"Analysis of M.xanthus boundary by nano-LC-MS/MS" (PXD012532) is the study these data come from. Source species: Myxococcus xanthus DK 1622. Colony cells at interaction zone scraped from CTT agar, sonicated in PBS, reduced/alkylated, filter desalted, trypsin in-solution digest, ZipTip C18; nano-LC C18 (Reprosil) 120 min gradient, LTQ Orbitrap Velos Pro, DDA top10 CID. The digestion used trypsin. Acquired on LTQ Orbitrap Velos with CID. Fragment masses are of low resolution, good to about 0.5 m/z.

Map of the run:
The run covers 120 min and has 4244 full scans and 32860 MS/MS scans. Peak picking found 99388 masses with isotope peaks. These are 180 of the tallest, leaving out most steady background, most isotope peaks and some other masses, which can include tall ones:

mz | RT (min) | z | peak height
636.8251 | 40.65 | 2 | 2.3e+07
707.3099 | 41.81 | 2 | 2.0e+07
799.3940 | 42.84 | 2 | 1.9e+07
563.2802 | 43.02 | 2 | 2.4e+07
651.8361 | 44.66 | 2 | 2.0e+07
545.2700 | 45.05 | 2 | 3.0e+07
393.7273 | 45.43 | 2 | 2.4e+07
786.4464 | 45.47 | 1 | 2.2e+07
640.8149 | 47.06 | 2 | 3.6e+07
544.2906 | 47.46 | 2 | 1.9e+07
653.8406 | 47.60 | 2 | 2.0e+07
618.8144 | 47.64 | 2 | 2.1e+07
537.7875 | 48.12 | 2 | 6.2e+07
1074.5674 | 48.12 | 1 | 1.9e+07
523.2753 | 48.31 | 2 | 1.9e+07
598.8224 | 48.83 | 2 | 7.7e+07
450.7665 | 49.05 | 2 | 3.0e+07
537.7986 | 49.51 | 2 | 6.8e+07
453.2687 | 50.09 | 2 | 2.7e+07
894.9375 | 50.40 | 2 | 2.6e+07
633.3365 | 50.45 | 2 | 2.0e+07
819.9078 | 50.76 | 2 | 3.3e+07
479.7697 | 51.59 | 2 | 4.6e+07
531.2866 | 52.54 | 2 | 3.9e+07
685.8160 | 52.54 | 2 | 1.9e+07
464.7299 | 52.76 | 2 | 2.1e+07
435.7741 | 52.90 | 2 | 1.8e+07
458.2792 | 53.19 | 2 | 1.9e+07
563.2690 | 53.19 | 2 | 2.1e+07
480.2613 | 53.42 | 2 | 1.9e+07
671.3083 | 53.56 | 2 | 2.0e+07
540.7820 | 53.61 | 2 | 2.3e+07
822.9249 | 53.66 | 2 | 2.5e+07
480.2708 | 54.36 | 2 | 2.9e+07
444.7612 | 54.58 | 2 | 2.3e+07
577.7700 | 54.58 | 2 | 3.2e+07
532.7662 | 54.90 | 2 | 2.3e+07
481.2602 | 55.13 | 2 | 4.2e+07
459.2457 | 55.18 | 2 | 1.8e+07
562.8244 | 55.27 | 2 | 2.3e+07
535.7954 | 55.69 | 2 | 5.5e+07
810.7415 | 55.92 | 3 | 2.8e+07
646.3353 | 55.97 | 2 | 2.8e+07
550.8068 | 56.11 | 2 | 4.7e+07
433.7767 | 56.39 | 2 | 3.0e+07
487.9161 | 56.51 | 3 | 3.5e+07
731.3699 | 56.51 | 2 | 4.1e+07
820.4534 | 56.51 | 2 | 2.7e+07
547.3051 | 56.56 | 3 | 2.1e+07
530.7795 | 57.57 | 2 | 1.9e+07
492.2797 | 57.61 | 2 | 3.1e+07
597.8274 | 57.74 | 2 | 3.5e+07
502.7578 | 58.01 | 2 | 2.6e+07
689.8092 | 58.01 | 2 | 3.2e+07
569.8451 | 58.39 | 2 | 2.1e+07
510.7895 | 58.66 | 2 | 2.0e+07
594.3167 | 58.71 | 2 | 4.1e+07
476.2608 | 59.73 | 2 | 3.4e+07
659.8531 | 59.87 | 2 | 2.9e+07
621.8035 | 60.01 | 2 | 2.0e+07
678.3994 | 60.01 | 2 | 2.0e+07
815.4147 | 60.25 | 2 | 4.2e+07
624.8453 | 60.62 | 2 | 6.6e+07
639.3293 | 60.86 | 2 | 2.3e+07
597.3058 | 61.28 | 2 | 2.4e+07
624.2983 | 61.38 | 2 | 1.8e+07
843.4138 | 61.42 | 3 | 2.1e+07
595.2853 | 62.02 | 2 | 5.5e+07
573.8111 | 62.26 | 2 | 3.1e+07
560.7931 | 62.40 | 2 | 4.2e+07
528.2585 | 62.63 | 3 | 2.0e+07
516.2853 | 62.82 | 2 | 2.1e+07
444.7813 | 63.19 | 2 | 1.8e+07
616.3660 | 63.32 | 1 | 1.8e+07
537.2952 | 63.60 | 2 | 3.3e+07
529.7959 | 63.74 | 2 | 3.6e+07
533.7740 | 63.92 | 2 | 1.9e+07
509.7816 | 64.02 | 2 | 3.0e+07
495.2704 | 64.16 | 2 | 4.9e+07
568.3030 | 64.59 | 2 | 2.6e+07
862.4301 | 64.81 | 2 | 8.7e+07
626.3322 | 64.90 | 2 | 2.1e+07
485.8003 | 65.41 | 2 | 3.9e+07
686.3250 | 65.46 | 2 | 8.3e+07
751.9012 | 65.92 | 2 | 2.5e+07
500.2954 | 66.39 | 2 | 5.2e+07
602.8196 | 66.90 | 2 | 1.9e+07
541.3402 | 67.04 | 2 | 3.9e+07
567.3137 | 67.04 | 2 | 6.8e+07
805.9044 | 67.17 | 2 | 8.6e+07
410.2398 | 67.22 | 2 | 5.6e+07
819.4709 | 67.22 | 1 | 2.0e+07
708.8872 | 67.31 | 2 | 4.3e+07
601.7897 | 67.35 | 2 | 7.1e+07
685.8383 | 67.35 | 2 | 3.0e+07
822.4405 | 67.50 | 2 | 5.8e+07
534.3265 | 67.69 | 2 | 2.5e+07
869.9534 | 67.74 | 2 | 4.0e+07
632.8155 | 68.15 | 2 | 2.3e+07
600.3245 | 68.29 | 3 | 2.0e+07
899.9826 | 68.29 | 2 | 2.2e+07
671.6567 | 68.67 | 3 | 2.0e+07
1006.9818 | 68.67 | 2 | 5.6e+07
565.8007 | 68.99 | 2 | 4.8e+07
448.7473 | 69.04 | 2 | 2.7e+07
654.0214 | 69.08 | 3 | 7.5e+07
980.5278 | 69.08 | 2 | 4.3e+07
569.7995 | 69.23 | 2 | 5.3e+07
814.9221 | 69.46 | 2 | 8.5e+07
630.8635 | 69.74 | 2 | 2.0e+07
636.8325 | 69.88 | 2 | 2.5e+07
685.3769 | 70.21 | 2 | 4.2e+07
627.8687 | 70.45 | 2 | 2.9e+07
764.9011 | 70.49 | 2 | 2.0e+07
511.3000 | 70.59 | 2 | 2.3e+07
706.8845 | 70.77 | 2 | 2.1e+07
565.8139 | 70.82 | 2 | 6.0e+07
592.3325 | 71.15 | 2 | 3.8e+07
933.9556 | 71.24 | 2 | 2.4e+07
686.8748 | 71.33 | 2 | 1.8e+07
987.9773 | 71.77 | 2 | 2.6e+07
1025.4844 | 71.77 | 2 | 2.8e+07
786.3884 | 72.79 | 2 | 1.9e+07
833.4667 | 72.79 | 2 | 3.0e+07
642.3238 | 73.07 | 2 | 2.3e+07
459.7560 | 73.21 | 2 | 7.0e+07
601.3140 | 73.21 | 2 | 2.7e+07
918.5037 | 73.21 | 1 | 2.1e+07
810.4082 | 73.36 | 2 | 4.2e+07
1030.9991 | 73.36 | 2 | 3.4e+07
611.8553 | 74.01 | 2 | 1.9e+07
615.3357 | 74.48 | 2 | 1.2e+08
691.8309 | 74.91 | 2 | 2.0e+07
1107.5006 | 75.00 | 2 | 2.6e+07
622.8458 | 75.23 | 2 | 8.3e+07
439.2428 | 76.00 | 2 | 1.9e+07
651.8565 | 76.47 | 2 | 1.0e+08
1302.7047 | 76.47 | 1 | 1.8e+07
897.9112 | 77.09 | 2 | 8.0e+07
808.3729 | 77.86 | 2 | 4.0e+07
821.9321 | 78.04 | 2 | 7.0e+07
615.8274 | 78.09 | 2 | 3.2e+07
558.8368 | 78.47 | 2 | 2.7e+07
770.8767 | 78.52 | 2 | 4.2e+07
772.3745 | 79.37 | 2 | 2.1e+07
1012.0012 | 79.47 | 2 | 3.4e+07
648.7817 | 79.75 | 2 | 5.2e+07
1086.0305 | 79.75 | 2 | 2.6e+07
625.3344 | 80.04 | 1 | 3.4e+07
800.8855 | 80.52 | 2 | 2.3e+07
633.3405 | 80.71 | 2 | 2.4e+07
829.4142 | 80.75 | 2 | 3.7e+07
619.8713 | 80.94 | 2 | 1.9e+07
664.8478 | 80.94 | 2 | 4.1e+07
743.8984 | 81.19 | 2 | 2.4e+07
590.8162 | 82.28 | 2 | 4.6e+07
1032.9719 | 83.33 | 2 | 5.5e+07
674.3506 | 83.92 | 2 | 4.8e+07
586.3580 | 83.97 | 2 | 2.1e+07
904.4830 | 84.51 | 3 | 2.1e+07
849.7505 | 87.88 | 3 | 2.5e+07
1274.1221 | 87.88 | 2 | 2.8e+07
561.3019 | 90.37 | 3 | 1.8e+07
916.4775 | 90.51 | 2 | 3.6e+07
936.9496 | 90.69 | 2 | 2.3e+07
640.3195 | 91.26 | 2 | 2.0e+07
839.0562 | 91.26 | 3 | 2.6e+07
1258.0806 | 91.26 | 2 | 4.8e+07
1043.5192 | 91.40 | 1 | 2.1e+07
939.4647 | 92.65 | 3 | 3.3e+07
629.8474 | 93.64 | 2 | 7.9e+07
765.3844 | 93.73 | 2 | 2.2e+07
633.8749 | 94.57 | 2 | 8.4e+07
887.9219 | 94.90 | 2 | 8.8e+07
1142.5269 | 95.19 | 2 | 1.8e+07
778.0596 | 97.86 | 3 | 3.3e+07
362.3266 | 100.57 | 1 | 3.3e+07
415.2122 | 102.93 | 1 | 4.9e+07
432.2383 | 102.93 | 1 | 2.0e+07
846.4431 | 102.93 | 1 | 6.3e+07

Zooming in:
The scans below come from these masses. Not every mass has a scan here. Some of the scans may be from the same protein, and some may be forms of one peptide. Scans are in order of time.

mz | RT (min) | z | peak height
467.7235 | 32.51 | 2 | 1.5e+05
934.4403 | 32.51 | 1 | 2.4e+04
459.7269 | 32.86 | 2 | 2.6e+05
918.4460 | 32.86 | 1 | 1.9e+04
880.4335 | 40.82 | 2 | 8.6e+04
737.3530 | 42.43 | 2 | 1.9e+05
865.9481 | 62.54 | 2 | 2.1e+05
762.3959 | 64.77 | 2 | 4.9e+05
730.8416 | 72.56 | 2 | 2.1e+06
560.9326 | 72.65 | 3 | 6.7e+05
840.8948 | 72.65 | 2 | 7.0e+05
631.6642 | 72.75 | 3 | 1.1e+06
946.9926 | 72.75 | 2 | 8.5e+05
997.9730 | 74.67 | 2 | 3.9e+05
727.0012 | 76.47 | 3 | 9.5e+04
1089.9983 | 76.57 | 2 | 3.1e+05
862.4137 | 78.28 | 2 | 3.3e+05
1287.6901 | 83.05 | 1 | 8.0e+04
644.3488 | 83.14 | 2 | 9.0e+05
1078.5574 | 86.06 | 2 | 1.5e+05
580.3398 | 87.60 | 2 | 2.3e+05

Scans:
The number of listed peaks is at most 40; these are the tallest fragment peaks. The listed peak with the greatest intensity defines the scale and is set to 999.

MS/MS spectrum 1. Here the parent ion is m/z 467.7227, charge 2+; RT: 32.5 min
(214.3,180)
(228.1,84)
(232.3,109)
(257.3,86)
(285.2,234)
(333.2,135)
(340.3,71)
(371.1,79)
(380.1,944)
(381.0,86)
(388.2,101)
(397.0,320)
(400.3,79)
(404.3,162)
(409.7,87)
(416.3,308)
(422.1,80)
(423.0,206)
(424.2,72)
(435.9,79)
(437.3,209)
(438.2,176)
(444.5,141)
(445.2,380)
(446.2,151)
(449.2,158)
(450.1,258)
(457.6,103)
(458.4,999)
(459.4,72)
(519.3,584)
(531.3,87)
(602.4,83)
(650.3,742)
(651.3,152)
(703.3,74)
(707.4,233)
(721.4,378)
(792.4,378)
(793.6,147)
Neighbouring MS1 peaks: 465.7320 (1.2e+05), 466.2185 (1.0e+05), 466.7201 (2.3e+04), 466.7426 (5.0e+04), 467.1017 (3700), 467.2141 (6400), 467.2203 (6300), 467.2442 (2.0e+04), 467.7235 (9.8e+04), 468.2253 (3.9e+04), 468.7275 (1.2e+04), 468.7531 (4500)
Matched peaks:
b3 214.3
y2 232.3
a4 257.3
b4 285.2
y8++ 397.0
a5 404.3
parent-H2O++ 458.4
y6 650.3
y6 iso1 651.3
y7 721.4
y8 792.4
Candidate: AAAAM(+15.99)AAEGR (confidence 90%)
Source protein: ATP-dependent helicase, DEAD/DEAH-box family (dedA, Q1D015)

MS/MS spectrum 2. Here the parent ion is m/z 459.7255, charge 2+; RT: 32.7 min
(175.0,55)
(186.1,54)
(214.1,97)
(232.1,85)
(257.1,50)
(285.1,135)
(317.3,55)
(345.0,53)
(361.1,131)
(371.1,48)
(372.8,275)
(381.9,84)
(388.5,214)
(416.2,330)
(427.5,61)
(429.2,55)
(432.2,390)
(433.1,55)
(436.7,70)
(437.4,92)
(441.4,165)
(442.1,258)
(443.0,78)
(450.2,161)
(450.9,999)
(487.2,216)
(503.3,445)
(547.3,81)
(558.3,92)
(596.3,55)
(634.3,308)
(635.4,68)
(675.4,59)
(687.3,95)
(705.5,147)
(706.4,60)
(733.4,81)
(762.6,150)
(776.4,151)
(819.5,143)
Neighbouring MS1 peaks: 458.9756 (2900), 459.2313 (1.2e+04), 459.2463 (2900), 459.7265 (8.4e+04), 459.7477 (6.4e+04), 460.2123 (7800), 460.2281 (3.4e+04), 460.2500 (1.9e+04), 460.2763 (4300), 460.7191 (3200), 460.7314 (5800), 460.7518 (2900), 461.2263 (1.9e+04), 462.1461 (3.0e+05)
Compared with scan 1, this peptide measures about 15.99 Da lighter. The peaks in common include scan 1's b3, b4 and y2. Moved by the same mass: that scan's y6 to 634.3, y7 to 705.5, y8 to 776.4.
Matched peaks:
y1 175.0
a3 186.1
b3 214.1
y2 232.1
a4 257.1
b4 285.1
y3 361.1
b5 416.2
y4 432.2
y4 iso1 433.1
parent-H2O++ 450.9
b6 487.2
y5 503.3
b7 558.3
y6 634.3
y6 iso1 635.4
b8 687.3
y7 705.5
y7 iso1 706.4
y8 776.4
Candidate: AAAAMAAEGR (confidence 99%)
Source protein: ATP-dependent helicase, DEAD/DEAH-box family (dedA, Q1D015)

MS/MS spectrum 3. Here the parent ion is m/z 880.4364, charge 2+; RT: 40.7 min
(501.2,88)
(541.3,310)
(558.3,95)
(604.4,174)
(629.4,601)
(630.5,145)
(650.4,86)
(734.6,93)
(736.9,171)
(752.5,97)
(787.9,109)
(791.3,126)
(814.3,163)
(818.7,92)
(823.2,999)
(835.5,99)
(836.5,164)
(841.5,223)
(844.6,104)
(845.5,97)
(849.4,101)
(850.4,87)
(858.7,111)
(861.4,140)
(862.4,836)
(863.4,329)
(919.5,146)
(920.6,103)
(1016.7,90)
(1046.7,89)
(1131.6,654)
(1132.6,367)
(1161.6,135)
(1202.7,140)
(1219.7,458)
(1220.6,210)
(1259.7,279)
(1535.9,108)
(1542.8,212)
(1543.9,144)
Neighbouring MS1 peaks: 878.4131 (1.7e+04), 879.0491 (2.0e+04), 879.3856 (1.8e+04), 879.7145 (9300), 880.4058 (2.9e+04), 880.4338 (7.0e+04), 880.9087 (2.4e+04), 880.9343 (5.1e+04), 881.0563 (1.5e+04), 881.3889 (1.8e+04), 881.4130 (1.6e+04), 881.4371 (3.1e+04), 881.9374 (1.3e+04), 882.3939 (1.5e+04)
Matched peaks:
y5 501.2
b5 541.3
y6 558.3
y7 629.4
y7 iso1 630.5
y15++ 736.9
y17++ 823.2
y9 841.5
b9 919.5
b9 iso1 920.6
b10 1016.7
b11 1131.6
b11 iso1 1132.6
b12 1202.7
y13 1219.7
y13 iso1 1220.6
b13 1259.7
b16 1542.8
b16 iso1 1543.9
Candidate: DATPRPPPSPDAGPGEAK (confidence 99%)
Source protein: ATP-dependent helicase, DEAD/DEAH-box family (dedA, Q1D015)

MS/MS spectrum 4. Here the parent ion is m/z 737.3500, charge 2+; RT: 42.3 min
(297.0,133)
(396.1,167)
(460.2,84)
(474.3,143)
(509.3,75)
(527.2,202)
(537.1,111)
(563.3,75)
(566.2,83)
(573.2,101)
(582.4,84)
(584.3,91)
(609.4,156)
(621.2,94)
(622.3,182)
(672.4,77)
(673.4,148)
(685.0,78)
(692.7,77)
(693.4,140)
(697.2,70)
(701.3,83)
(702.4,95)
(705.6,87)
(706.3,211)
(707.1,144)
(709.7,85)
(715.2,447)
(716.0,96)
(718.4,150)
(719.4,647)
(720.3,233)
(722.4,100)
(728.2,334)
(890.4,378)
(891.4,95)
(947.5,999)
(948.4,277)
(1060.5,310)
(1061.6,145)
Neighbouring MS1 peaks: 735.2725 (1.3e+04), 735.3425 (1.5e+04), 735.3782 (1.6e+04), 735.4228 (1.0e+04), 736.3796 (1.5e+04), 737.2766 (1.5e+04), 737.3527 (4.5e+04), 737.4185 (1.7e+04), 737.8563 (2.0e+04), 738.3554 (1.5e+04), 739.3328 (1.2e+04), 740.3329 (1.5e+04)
Matched peaks:
y9++ 474.3
b5-H2O 509.3
b5 527.2
b6 584.3
y6 722.4
parent-H2O++ 728.2
y8 890.4
y8 iso1 891.4
y9 947.5
y9 iso1 948.4
y10 1060.5
y10 iso1 1061.6
Candidate: EGQVLGPAC(+57.02)TGEQK (confidence 90%)
Source protein: Uncharacterized protein (MXAN_0103, Q1DG37)

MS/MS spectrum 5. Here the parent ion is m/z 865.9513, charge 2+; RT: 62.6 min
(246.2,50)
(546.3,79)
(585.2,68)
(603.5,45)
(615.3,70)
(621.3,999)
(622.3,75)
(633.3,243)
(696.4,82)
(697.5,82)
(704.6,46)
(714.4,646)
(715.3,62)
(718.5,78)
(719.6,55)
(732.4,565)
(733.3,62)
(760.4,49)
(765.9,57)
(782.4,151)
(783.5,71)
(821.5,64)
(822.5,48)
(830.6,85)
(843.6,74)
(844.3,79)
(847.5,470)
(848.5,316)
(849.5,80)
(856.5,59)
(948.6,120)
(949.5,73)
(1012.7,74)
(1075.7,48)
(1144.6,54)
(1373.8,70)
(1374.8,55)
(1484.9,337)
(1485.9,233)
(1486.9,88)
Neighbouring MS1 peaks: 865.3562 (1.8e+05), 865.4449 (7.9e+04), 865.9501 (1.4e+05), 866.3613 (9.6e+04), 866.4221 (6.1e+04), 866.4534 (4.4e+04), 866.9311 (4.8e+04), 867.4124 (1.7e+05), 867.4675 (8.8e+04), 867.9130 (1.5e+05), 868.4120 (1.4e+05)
Matched peaks:
y2 246.2
y6 718.5
b8 782.4
b8 iso1 783.5
y7-NH3 830.6
y7 847.5
y7 iso1 848.5
parent-H2O++ 856.5
y8 948.6
y8 iso1 949.5
b10 1012.7
y13 1373.8
y13 iso1 1374.8
b14 1484.9
b14 iso1 1485.9
Candidate: TVRPVGGDTELPFDAR at M+1 (confidence 75%)
Source protein: Sigma-54 dependent DNA-binding response regulator (MXAN_0937, Q1DDS5), if the peptide is right

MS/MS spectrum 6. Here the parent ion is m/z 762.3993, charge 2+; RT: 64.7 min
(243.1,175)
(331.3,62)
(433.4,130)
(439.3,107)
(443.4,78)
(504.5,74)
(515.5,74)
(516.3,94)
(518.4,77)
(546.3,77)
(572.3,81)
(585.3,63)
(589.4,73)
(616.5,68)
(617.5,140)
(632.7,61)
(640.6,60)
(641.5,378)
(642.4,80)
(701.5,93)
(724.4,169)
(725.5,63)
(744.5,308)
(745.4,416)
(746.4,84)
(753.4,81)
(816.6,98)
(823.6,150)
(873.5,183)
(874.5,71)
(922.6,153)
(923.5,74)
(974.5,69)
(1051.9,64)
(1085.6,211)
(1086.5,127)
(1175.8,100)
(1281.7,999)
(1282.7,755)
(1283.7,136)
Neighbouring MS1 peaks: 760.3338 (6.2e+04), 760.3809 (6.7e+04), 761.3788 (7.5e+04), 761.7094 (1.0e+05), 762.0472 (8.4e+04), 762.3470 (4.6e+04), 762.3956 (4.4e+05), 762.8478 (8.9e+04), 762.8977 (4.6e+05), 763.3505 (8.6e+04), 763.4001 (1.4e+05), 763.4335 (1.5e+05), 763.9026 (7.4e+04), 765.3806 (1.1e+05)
Matched peaks:
b2 243.1
b4 439.3
b5-NH3 585.3
y12++ 641.5
b6 701.5
y7 724.4
y7 iso1 725.5
parent-H2O++ 753.4
y8 823.6
y9 922.6
y9 iso1 923.5
y10 1085.6
y10 iso1 1086.5
y12 1281.7
y12 iso1 1282.7
Candidate: NQPVYVVNTTFGGK (confidence 90%)
Source protein: Lipoprotein (MXAN_2793, Q1D8L3)

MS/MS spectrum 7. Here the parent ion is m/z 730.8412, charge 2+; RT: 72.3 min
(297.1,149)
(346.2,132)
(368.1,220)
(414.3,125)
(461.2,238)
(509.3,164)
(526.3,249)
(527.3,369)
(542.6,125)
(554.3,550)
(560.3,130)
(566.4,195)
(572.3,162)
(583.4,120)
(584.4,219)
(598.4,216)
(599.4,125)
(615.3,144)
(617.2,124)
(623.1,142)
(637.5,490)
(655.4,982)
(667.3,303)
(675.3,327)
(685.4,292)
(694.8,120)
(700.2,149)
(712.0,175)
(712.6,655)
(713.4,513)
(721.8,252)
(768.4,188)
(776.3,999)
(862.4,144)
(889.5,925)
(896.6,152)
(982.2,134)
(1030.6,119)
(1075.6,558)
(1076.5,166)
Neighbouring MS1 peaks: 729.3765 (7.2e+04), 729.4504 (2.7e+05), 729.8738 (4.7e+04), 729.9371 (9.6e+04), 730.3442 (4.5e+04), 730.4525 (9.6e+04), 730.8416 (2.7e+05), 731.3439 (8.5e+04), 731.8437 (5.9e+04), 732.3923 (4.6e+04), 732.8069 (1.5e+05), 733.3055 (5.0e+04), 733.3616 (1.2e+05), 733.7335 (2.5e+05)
Matched peaks:
b4-H2O 297.1
y3 346.2
b5-H2O 368.1
y4 461.2
b6-H2O 554.3
y5 560.3
b6 572.3
b7-H2O 667.3
y6 675.3
b7 685.4
parent-H2O++ 721.8
b8-H2O 768.4
y7 776.3
y8 889.5
y9 1075.6
y9 iso1 1076.5
Candidate: EGAGAWLTDVDGNR (confidence 99%)
Source protein: Glutamate-1-semialdehyde 2,1-aminomutase (hemL, Q1DFA7)

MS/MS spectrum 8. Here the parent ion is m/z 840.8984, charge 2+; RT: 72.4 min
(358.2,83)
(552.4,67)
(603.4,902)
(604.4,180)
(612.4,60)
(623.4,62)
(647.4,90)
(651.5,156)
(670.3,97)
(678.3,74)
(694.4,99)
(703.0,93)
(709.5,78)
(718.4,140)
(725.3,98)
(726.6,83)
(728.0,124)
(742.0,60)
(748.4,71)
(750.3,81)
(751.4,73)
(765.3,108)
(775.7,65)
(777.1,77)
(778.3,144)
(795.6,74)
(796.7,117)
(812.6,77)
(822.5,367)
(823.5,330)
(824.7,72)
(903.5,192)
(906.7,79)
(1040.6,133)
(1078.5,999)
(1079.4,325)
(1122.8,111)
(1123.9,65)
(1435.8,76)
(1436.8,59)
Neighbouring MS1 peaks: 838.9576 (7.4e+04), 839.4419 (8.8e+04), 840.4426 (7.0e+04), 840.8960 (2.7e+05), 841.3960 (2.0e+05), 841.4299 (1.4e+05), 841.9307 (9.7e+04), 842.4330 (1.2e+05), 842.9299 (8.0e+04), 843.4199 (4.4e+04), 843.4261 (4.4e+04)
Matched peaks:
y5 603.4
y5 iso1 604.4
b5-H2O 623.4
y13++ 703.0
y6 718.4
a6 750.3
b6 778.3
y9 903.5
y10 1040.6
b10 1078.5
b10 iso1 1079.4
b13 1435.8
b13 iso1 1436.8
Candidate: FEGC(+57.02)FHGAGDPFLVK (confidence 99%)
Source protein: Glutamate-1-semialdehyde 2,1-aminomutase (hemL, Q1DFA7)

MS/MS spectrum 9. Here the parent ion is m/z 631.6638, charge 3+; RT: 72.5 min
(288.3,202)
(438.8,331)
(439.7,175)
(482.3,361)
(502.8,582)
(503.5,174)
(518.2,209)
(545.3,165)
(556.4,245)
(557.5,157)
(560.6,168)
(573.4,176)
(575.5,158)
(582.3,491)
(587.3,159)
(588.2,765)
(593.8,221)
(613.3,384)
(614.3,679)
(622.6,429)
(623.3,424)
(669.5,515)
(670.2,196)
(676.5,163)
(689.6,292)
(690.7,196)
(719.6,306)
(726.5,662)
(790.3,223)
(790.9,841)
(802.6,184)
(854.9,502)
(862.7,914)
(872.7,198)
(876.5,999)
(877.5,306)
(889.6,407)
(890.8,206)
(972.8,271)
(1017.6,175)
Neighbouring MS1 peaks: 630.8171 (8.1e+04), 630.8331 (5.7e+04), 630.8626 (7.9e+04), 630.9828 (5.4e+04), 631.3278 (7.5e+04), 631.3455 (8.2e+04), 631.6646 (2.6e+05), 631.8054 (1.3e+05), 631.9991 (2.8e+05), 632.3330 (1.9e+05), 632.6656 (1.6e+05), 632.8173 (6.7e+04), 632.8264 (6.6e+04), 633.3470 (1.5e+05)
Matched peaks:
y8++ 438.8
y9++ 502.8
b6 556.4
y11++ 588.2
y16+++ 593.8
y12++ 669.5
y14++ 790.9
y15++ 854.9
y8 876.5
y8 iso1 877.5
b9 889.6
b10 1017.6
Candidate: GGAQELYGLKPDLTTMAK (confidence 90%)
Source protein: Glutamate-1-semialdehyde 2,1-aminomutase (hemL, Q1DFA7)

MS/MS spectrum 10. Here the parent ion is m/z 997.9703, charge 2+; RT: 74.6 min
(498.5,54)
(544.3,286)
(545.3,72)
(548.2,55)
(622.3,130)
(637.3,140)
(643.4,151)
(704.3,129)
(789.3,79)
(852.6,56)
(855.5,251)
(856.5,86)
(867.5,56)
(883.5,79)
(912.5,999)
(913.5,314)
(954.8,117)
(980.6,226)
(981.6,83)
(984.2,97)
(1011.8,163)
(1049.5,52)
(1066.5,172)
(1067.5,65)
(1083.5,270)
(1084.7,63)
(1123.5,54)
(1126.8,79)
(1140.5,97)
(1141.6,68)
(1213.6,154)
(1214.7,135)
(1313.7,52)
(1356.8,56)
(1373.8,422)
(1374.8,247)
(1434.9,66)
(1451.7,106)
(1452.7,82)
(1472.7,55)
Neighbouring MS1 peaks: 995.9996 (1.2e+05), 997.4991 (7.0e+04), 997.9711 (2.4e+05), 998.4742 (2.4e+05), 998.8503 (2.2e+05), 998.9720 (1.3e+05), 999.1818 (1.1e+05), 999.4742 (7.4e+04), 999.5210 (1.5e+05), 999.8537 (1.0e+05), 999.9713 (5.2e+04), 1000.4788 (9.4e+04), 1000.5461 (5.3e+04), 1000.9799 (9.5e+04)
Matched peaks:
y6 544.3
y6 iso1 545.3
b5 622.3
y7 643.4
b7-NH3 852.6
y9 855.5
y9 iso1 856.5
y10 912.5
y10 iso1 913.5
y11 1011.8
b9-NH3 1066.5
b9-NH3 iso1 1067.5
b9 1083.5
b9 iso1 1084.7
b10-NH3 1123.5
y12 1126.8
b10 1140.5
b10 iso1 1141.6
y13 1213.6
y13 iso1 1214.7
y14 1373.8
y14 iso1 1374.8
b13 1451.7
b13 iso1 1452.7
y15 1472.7
Candidate: FFNNVC(+57.02)SDVGPDVGGAALR (confidence 99%)
Source protein: Lipoprotein (MXAN_2793, Q1D8L3)

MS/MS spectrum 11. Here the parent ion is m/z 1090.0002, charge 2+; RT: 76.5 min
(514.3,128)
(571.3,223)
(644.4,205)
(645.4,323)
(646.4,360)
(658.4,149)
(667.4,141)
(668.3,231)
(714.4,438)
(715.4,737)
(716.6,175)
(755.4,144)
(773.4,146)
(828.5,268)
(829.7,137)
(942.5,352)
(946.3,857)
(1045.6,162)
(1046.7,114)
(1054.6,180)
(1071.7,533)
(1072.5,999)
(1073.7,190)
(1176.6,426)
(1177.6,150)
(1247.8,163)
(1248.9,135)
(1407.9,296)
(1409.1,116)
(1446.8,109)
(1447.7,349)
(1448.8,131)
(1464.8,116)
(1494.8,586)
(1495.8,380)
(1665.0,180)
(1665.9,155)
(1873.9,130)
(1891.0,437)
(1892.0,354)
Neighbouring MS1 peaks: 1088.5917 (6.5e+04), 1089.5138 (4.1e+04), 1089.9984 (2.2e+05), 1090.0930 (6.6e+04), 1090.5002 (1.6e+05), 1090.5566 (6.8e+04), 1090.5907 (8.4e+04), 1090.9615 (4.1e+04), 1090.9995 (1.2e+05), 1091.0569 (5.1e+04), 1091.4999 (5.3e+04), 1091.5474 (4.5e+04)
Matched peaks:
y4 514.3
y5 571.3
y6 658.4
b6-H2O 667.4
b6-NH3 668.3
y7 715.4
y7 iso1 716.6
b7-NH3 755.4
y8 828.5
y8 iso1 829.7
y9 942.5
y18++ 946.3
b10-H2O or y10-NH3 1072.5
y11 1176.6
y11 iso1 1177.6
y12 1247.8
y12 iso1 1248.9
y13 1407.9
y13 iso1 1409.1
b13-H2O 1446.8
b13-NH3 1447.7
b13-NH3 iso1 1448.8
b13 1464.8
y14 1494.8
y14 iso1 1495.8
y16 1665.0
y16 iso1 1665.9
y18-NH3 or b18-H2O 1873.9
y18 1891.0
y18 iso1 1892.0
Candidate: QC(+57.02)PEGLSC(+57.02)ASFNLGSGPEIR (confidence 99%)
Source protein: Uncharacterized protein (MXAN_0103, Q1DG37)

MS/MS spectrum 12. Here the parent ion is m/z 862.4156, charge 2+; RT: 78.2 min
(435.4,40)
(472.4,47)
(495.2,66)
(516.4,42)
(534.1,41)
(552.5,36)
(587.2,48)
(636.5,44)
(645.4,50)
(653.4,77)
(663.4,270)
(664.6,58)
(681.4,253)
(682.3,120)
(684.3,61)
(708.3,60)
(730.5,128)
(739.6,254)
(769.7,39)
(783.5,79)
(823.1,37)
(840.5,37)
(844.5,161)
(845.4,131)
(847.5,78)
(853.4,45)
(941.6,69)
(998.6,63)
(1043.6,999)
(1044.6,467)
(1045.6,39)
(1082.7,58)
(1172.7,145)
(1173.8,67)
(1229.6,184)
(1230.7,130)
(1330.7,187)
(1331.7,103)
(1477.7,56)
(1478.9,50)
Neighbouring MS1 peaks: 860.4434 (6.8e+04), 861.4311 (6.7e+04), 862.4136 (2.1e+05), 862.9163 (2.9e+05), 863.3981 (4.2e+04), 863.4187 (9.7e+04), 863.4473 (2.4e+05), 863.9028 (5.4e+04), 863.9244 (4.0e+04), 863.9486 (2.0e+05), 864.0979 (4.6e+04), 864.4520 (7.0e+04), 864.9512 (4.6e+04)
Matched peaks:
a6 653.4
b6-H2O 663.4
b6 681.4
b6 iso1 682.3
y6 684.3
y13-H2O++ 730.5
y13++ 739.6
y7 847.5
parent-H2O++ 853.4
y9 1043.6
y9 iso1 1044.6
y10 1172.7
y10 iso1 1173.8
y11 1229.6
y11 iso1 1230.7
y12 1330.7
y12 iso1 1331.7
y13 1477.7
y13 iso1 1478.9
Candidate: VFFTGEPVYDYTSAK (confidence 99%)
Source protein: Glutamate-1-semialdehyde 2,1-aminomutase (hemL, Q1DFA7)

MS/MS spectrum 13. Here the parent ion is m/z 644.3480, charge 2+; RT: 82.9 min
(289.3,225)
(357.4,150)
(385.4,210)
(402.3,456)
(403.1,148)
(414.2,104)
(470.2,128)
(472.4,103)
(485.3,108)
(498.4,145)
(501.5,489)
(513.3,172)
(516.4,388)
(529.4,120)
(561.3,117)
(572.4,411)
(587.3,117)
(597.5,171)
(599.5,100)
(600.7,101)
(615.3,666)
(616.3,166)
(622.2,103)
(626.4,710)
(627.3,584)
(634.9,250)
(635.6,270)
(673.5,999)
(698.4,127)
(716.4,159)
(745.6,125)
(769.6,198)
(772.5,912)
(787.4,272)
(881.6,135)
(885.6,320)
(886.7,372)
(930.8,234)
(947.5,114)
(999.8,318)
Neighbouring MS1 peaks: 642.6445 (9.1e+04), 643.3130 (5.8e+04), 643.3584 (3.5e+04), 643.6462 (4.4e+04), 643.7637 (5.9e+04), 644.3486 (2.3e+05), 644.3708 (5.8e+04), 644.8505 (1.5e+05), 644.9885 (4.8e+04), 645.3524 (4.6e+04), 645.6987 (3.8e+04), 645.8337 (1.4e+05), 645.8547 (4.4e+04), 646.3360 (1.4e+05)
Matched peaks:
y2 289.3
y3-NH3 or b4-H2O 385.4
y3 402.3
b5-H2O 498.4
y4 501.5
b5 516.4
y10++ 529.4
y5 572.4
y11++ or a6 587.3
b6 615.3
b6 iso1 616.3
parent-H2O++ 635.6
y6 673.5
b7-H2O 698.4
b7 716.4
y7 772.5
b8 787.4
y8 885.6
b9 886.7
b10 999.8
Candidate: DDTALVTAVLNR (confidence 99%)
Source protein: ATP-dependent helicase, DEAD/DEAH-box family (dedA, Q1D015)

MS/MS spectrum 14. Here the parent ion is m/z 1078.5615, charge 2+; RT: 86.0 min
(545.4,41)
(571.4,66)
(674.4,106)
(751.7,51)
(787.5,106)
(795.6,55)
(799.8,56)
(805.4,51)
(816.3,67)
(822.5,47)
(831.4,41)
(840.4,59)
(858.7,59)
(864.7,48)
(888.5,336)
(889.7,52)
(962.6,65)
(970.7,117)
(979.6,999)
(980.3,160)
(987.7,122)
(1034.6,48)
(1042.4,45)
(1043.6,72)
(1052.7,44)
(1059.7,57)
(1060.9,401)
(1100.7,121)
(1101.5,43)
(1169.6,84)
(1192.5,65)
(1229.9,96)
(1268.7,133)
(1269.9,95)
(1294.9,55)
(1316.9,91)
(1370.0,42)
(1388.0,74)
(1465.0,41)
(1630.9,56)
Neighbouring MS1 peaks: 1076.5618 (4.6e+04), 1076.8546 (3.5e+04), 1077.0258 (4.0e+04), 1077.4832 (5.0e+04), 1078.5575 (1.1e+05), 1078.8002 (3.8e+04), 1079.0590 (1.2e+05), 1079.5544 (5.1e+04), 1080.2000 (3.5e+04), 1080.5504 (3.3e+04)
Matched peaks:
y4 545.4
y5 674.4
y6 787.5
b8-H2O 822.5
b8 840.4
y7 888.5
y8-NH3 or y17-H2O++ 970.7
y17++ 979.6
y8 987.7
y9 1100.7
y9 iso1 1101.5
b11 1169.6
y10 1229.9
b12 1268.7
b12 iso1 1269.9
y11 1316.9
b14-H2O 1465.0
y14 1630.9
Candidate: VVPETQDASELVTLEQLER (confidence 99%)
Source protein: Sigma-54 dependent DNA-binding response regulator (MXAN_0937, Q1DDS5)

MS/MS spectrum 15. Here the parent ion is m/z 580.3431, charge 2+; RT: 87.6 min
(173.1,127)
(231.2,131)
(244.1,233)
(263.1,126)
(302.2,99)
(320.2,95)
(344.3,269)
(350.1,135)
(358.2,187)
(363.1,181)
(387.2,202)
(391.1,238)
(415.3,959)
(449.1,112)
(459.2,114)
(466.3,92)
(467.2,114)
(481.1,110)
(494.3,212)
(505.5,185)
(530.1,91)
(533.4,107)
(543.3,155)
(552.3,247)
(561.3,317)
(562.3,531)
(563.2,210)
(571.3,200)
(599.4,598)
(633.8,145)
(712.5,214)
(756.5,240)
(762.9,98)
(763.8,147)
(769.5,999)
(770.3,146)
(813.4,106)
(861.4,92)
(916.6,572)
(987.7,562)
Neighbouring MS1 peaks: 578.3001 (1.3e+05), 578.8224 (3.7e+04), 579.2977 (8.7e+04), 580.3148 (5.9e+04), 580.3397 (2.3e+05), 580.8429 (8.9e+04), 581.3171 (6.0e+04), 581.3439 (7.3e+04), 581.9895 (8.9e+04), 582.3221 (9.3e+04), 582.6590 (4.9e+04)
Matched peaks:
b2 173.1
b3 244.1
a4 363.1
b4 391.1
y9++ 494.3
y10++ 530.1
b6-H2O 543.3
b6 561.3
parent-H2O++ 571.3
y5 599.4
y6 712.5
y7 769.5
y7 iso1 770.3
y8 916.6
y9 987.7
Candidate: TAAFGLPLLEK (confidence 99%)
Source protein: ATP-dependent helicase, DEAD/DEAH-box family (dedA, Q1D015)

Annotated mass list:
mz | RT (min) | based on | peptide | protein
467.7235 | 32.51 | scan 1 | AAAAM(+15.99)AAEGR | dedA
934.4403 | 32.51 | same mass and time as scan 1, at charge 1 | AAAAM(+15.99)AAEGR | dedA
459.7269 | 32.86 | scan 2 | AAAAMAAEGR | dedA
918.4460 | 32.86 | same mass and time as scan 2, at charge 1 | AAAAMAAEGR | dedA
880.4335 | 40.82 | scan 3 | DATPRPPPSPDAGPGEAK | dedA
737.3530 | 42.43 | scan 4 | EGQVLGPAC(+57.02)TGEQK | Uncharacterized protein (Q1DG37)
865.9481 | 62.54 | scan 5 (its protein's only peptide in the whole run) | TVRPVGGDTELPFDAR at M+1 (uncertain) | Sigma-54 dependent DNA-binding response regulator (Q1DDS5), if the peptide is right (rests on one peptide)
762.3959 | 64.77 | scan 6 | NQPVYVVNTTFGGK | Lipoprotein (Q1D8L3)
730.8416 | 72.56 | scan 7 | EGAGAWLTDVDGNR | hemL
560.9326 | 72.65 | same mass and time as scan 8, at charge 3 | FEGC(+57.02)FHGAGDPFLVK | hemL
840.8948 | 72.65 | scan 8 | FEGC(+57.02)FHGAGDPFLVK | hemL
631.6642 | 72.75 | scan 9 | GGAQELYGLKPDLTTMAK | hemL
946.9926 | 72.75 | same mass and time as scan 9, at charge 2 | GGAQELYGLKPDLTTMAK | hemL
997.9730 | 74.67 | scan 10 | FFNNVC(+57.02)SDVGPDVGGAALR | Lipoprotein (Q1D8L3)
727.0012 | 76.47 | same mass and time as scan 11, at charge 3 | QC(+57.02)PEGLSC(+57.02)ASFNLGSGPEIR | Uncharacterized protein (Q1DG37)
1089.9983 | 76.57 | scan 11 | QC(+57.02)PEGLSC(+57.02)ASFNLGSGPEIR | Uncharacterized protein (Q1DG37)
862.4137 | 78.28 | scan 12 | VFFTGEPVYDYTSAK | hemL
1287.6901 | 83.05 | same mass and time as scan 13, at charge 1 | DDTALVTAVLNR | dedA
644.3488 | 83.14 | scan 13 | DDTALVTAVLNR | dedA
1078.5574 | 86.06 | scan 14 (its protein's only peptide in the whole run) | VVPETQDASELVTLEQLER | Sigma-54 dependent DNA-binding response regulator (Q1DDS5) (rests on one peptide)
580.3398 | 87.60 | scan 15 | TAAFGLPLLEK | dedA

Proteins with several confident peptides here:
- Scans 1, 2, 3, 13 and 15: 4 peptides of ATP-dependent helicase, DEAD/DEAH-box family (dedA, Q1D015). These scans cover residues 80-90, 279-290, 459-468 and 624-641 of its 808 residues.
- Scans 4 and 11: 2 peptides of Uncharacterized protein (MXAN_0103, Q1DG37). These scans cover residues 90-123 of its 156 residues.
- Scans 6 and 10: 2 peptides of Lipoprotein (MXAN_2793, Q1D8L3). These scans cover residues 211-229 and 236-249 of its 379 residues.
- Scans 7, 8, 9 and 12: 4 peptides of Glutamate-1-semialdehyde 2,1-aminomutase (hemL, Q1DFA7). These scans cover residues 40-53, 140-154, 250-267 and 359-373 of its 431 residues.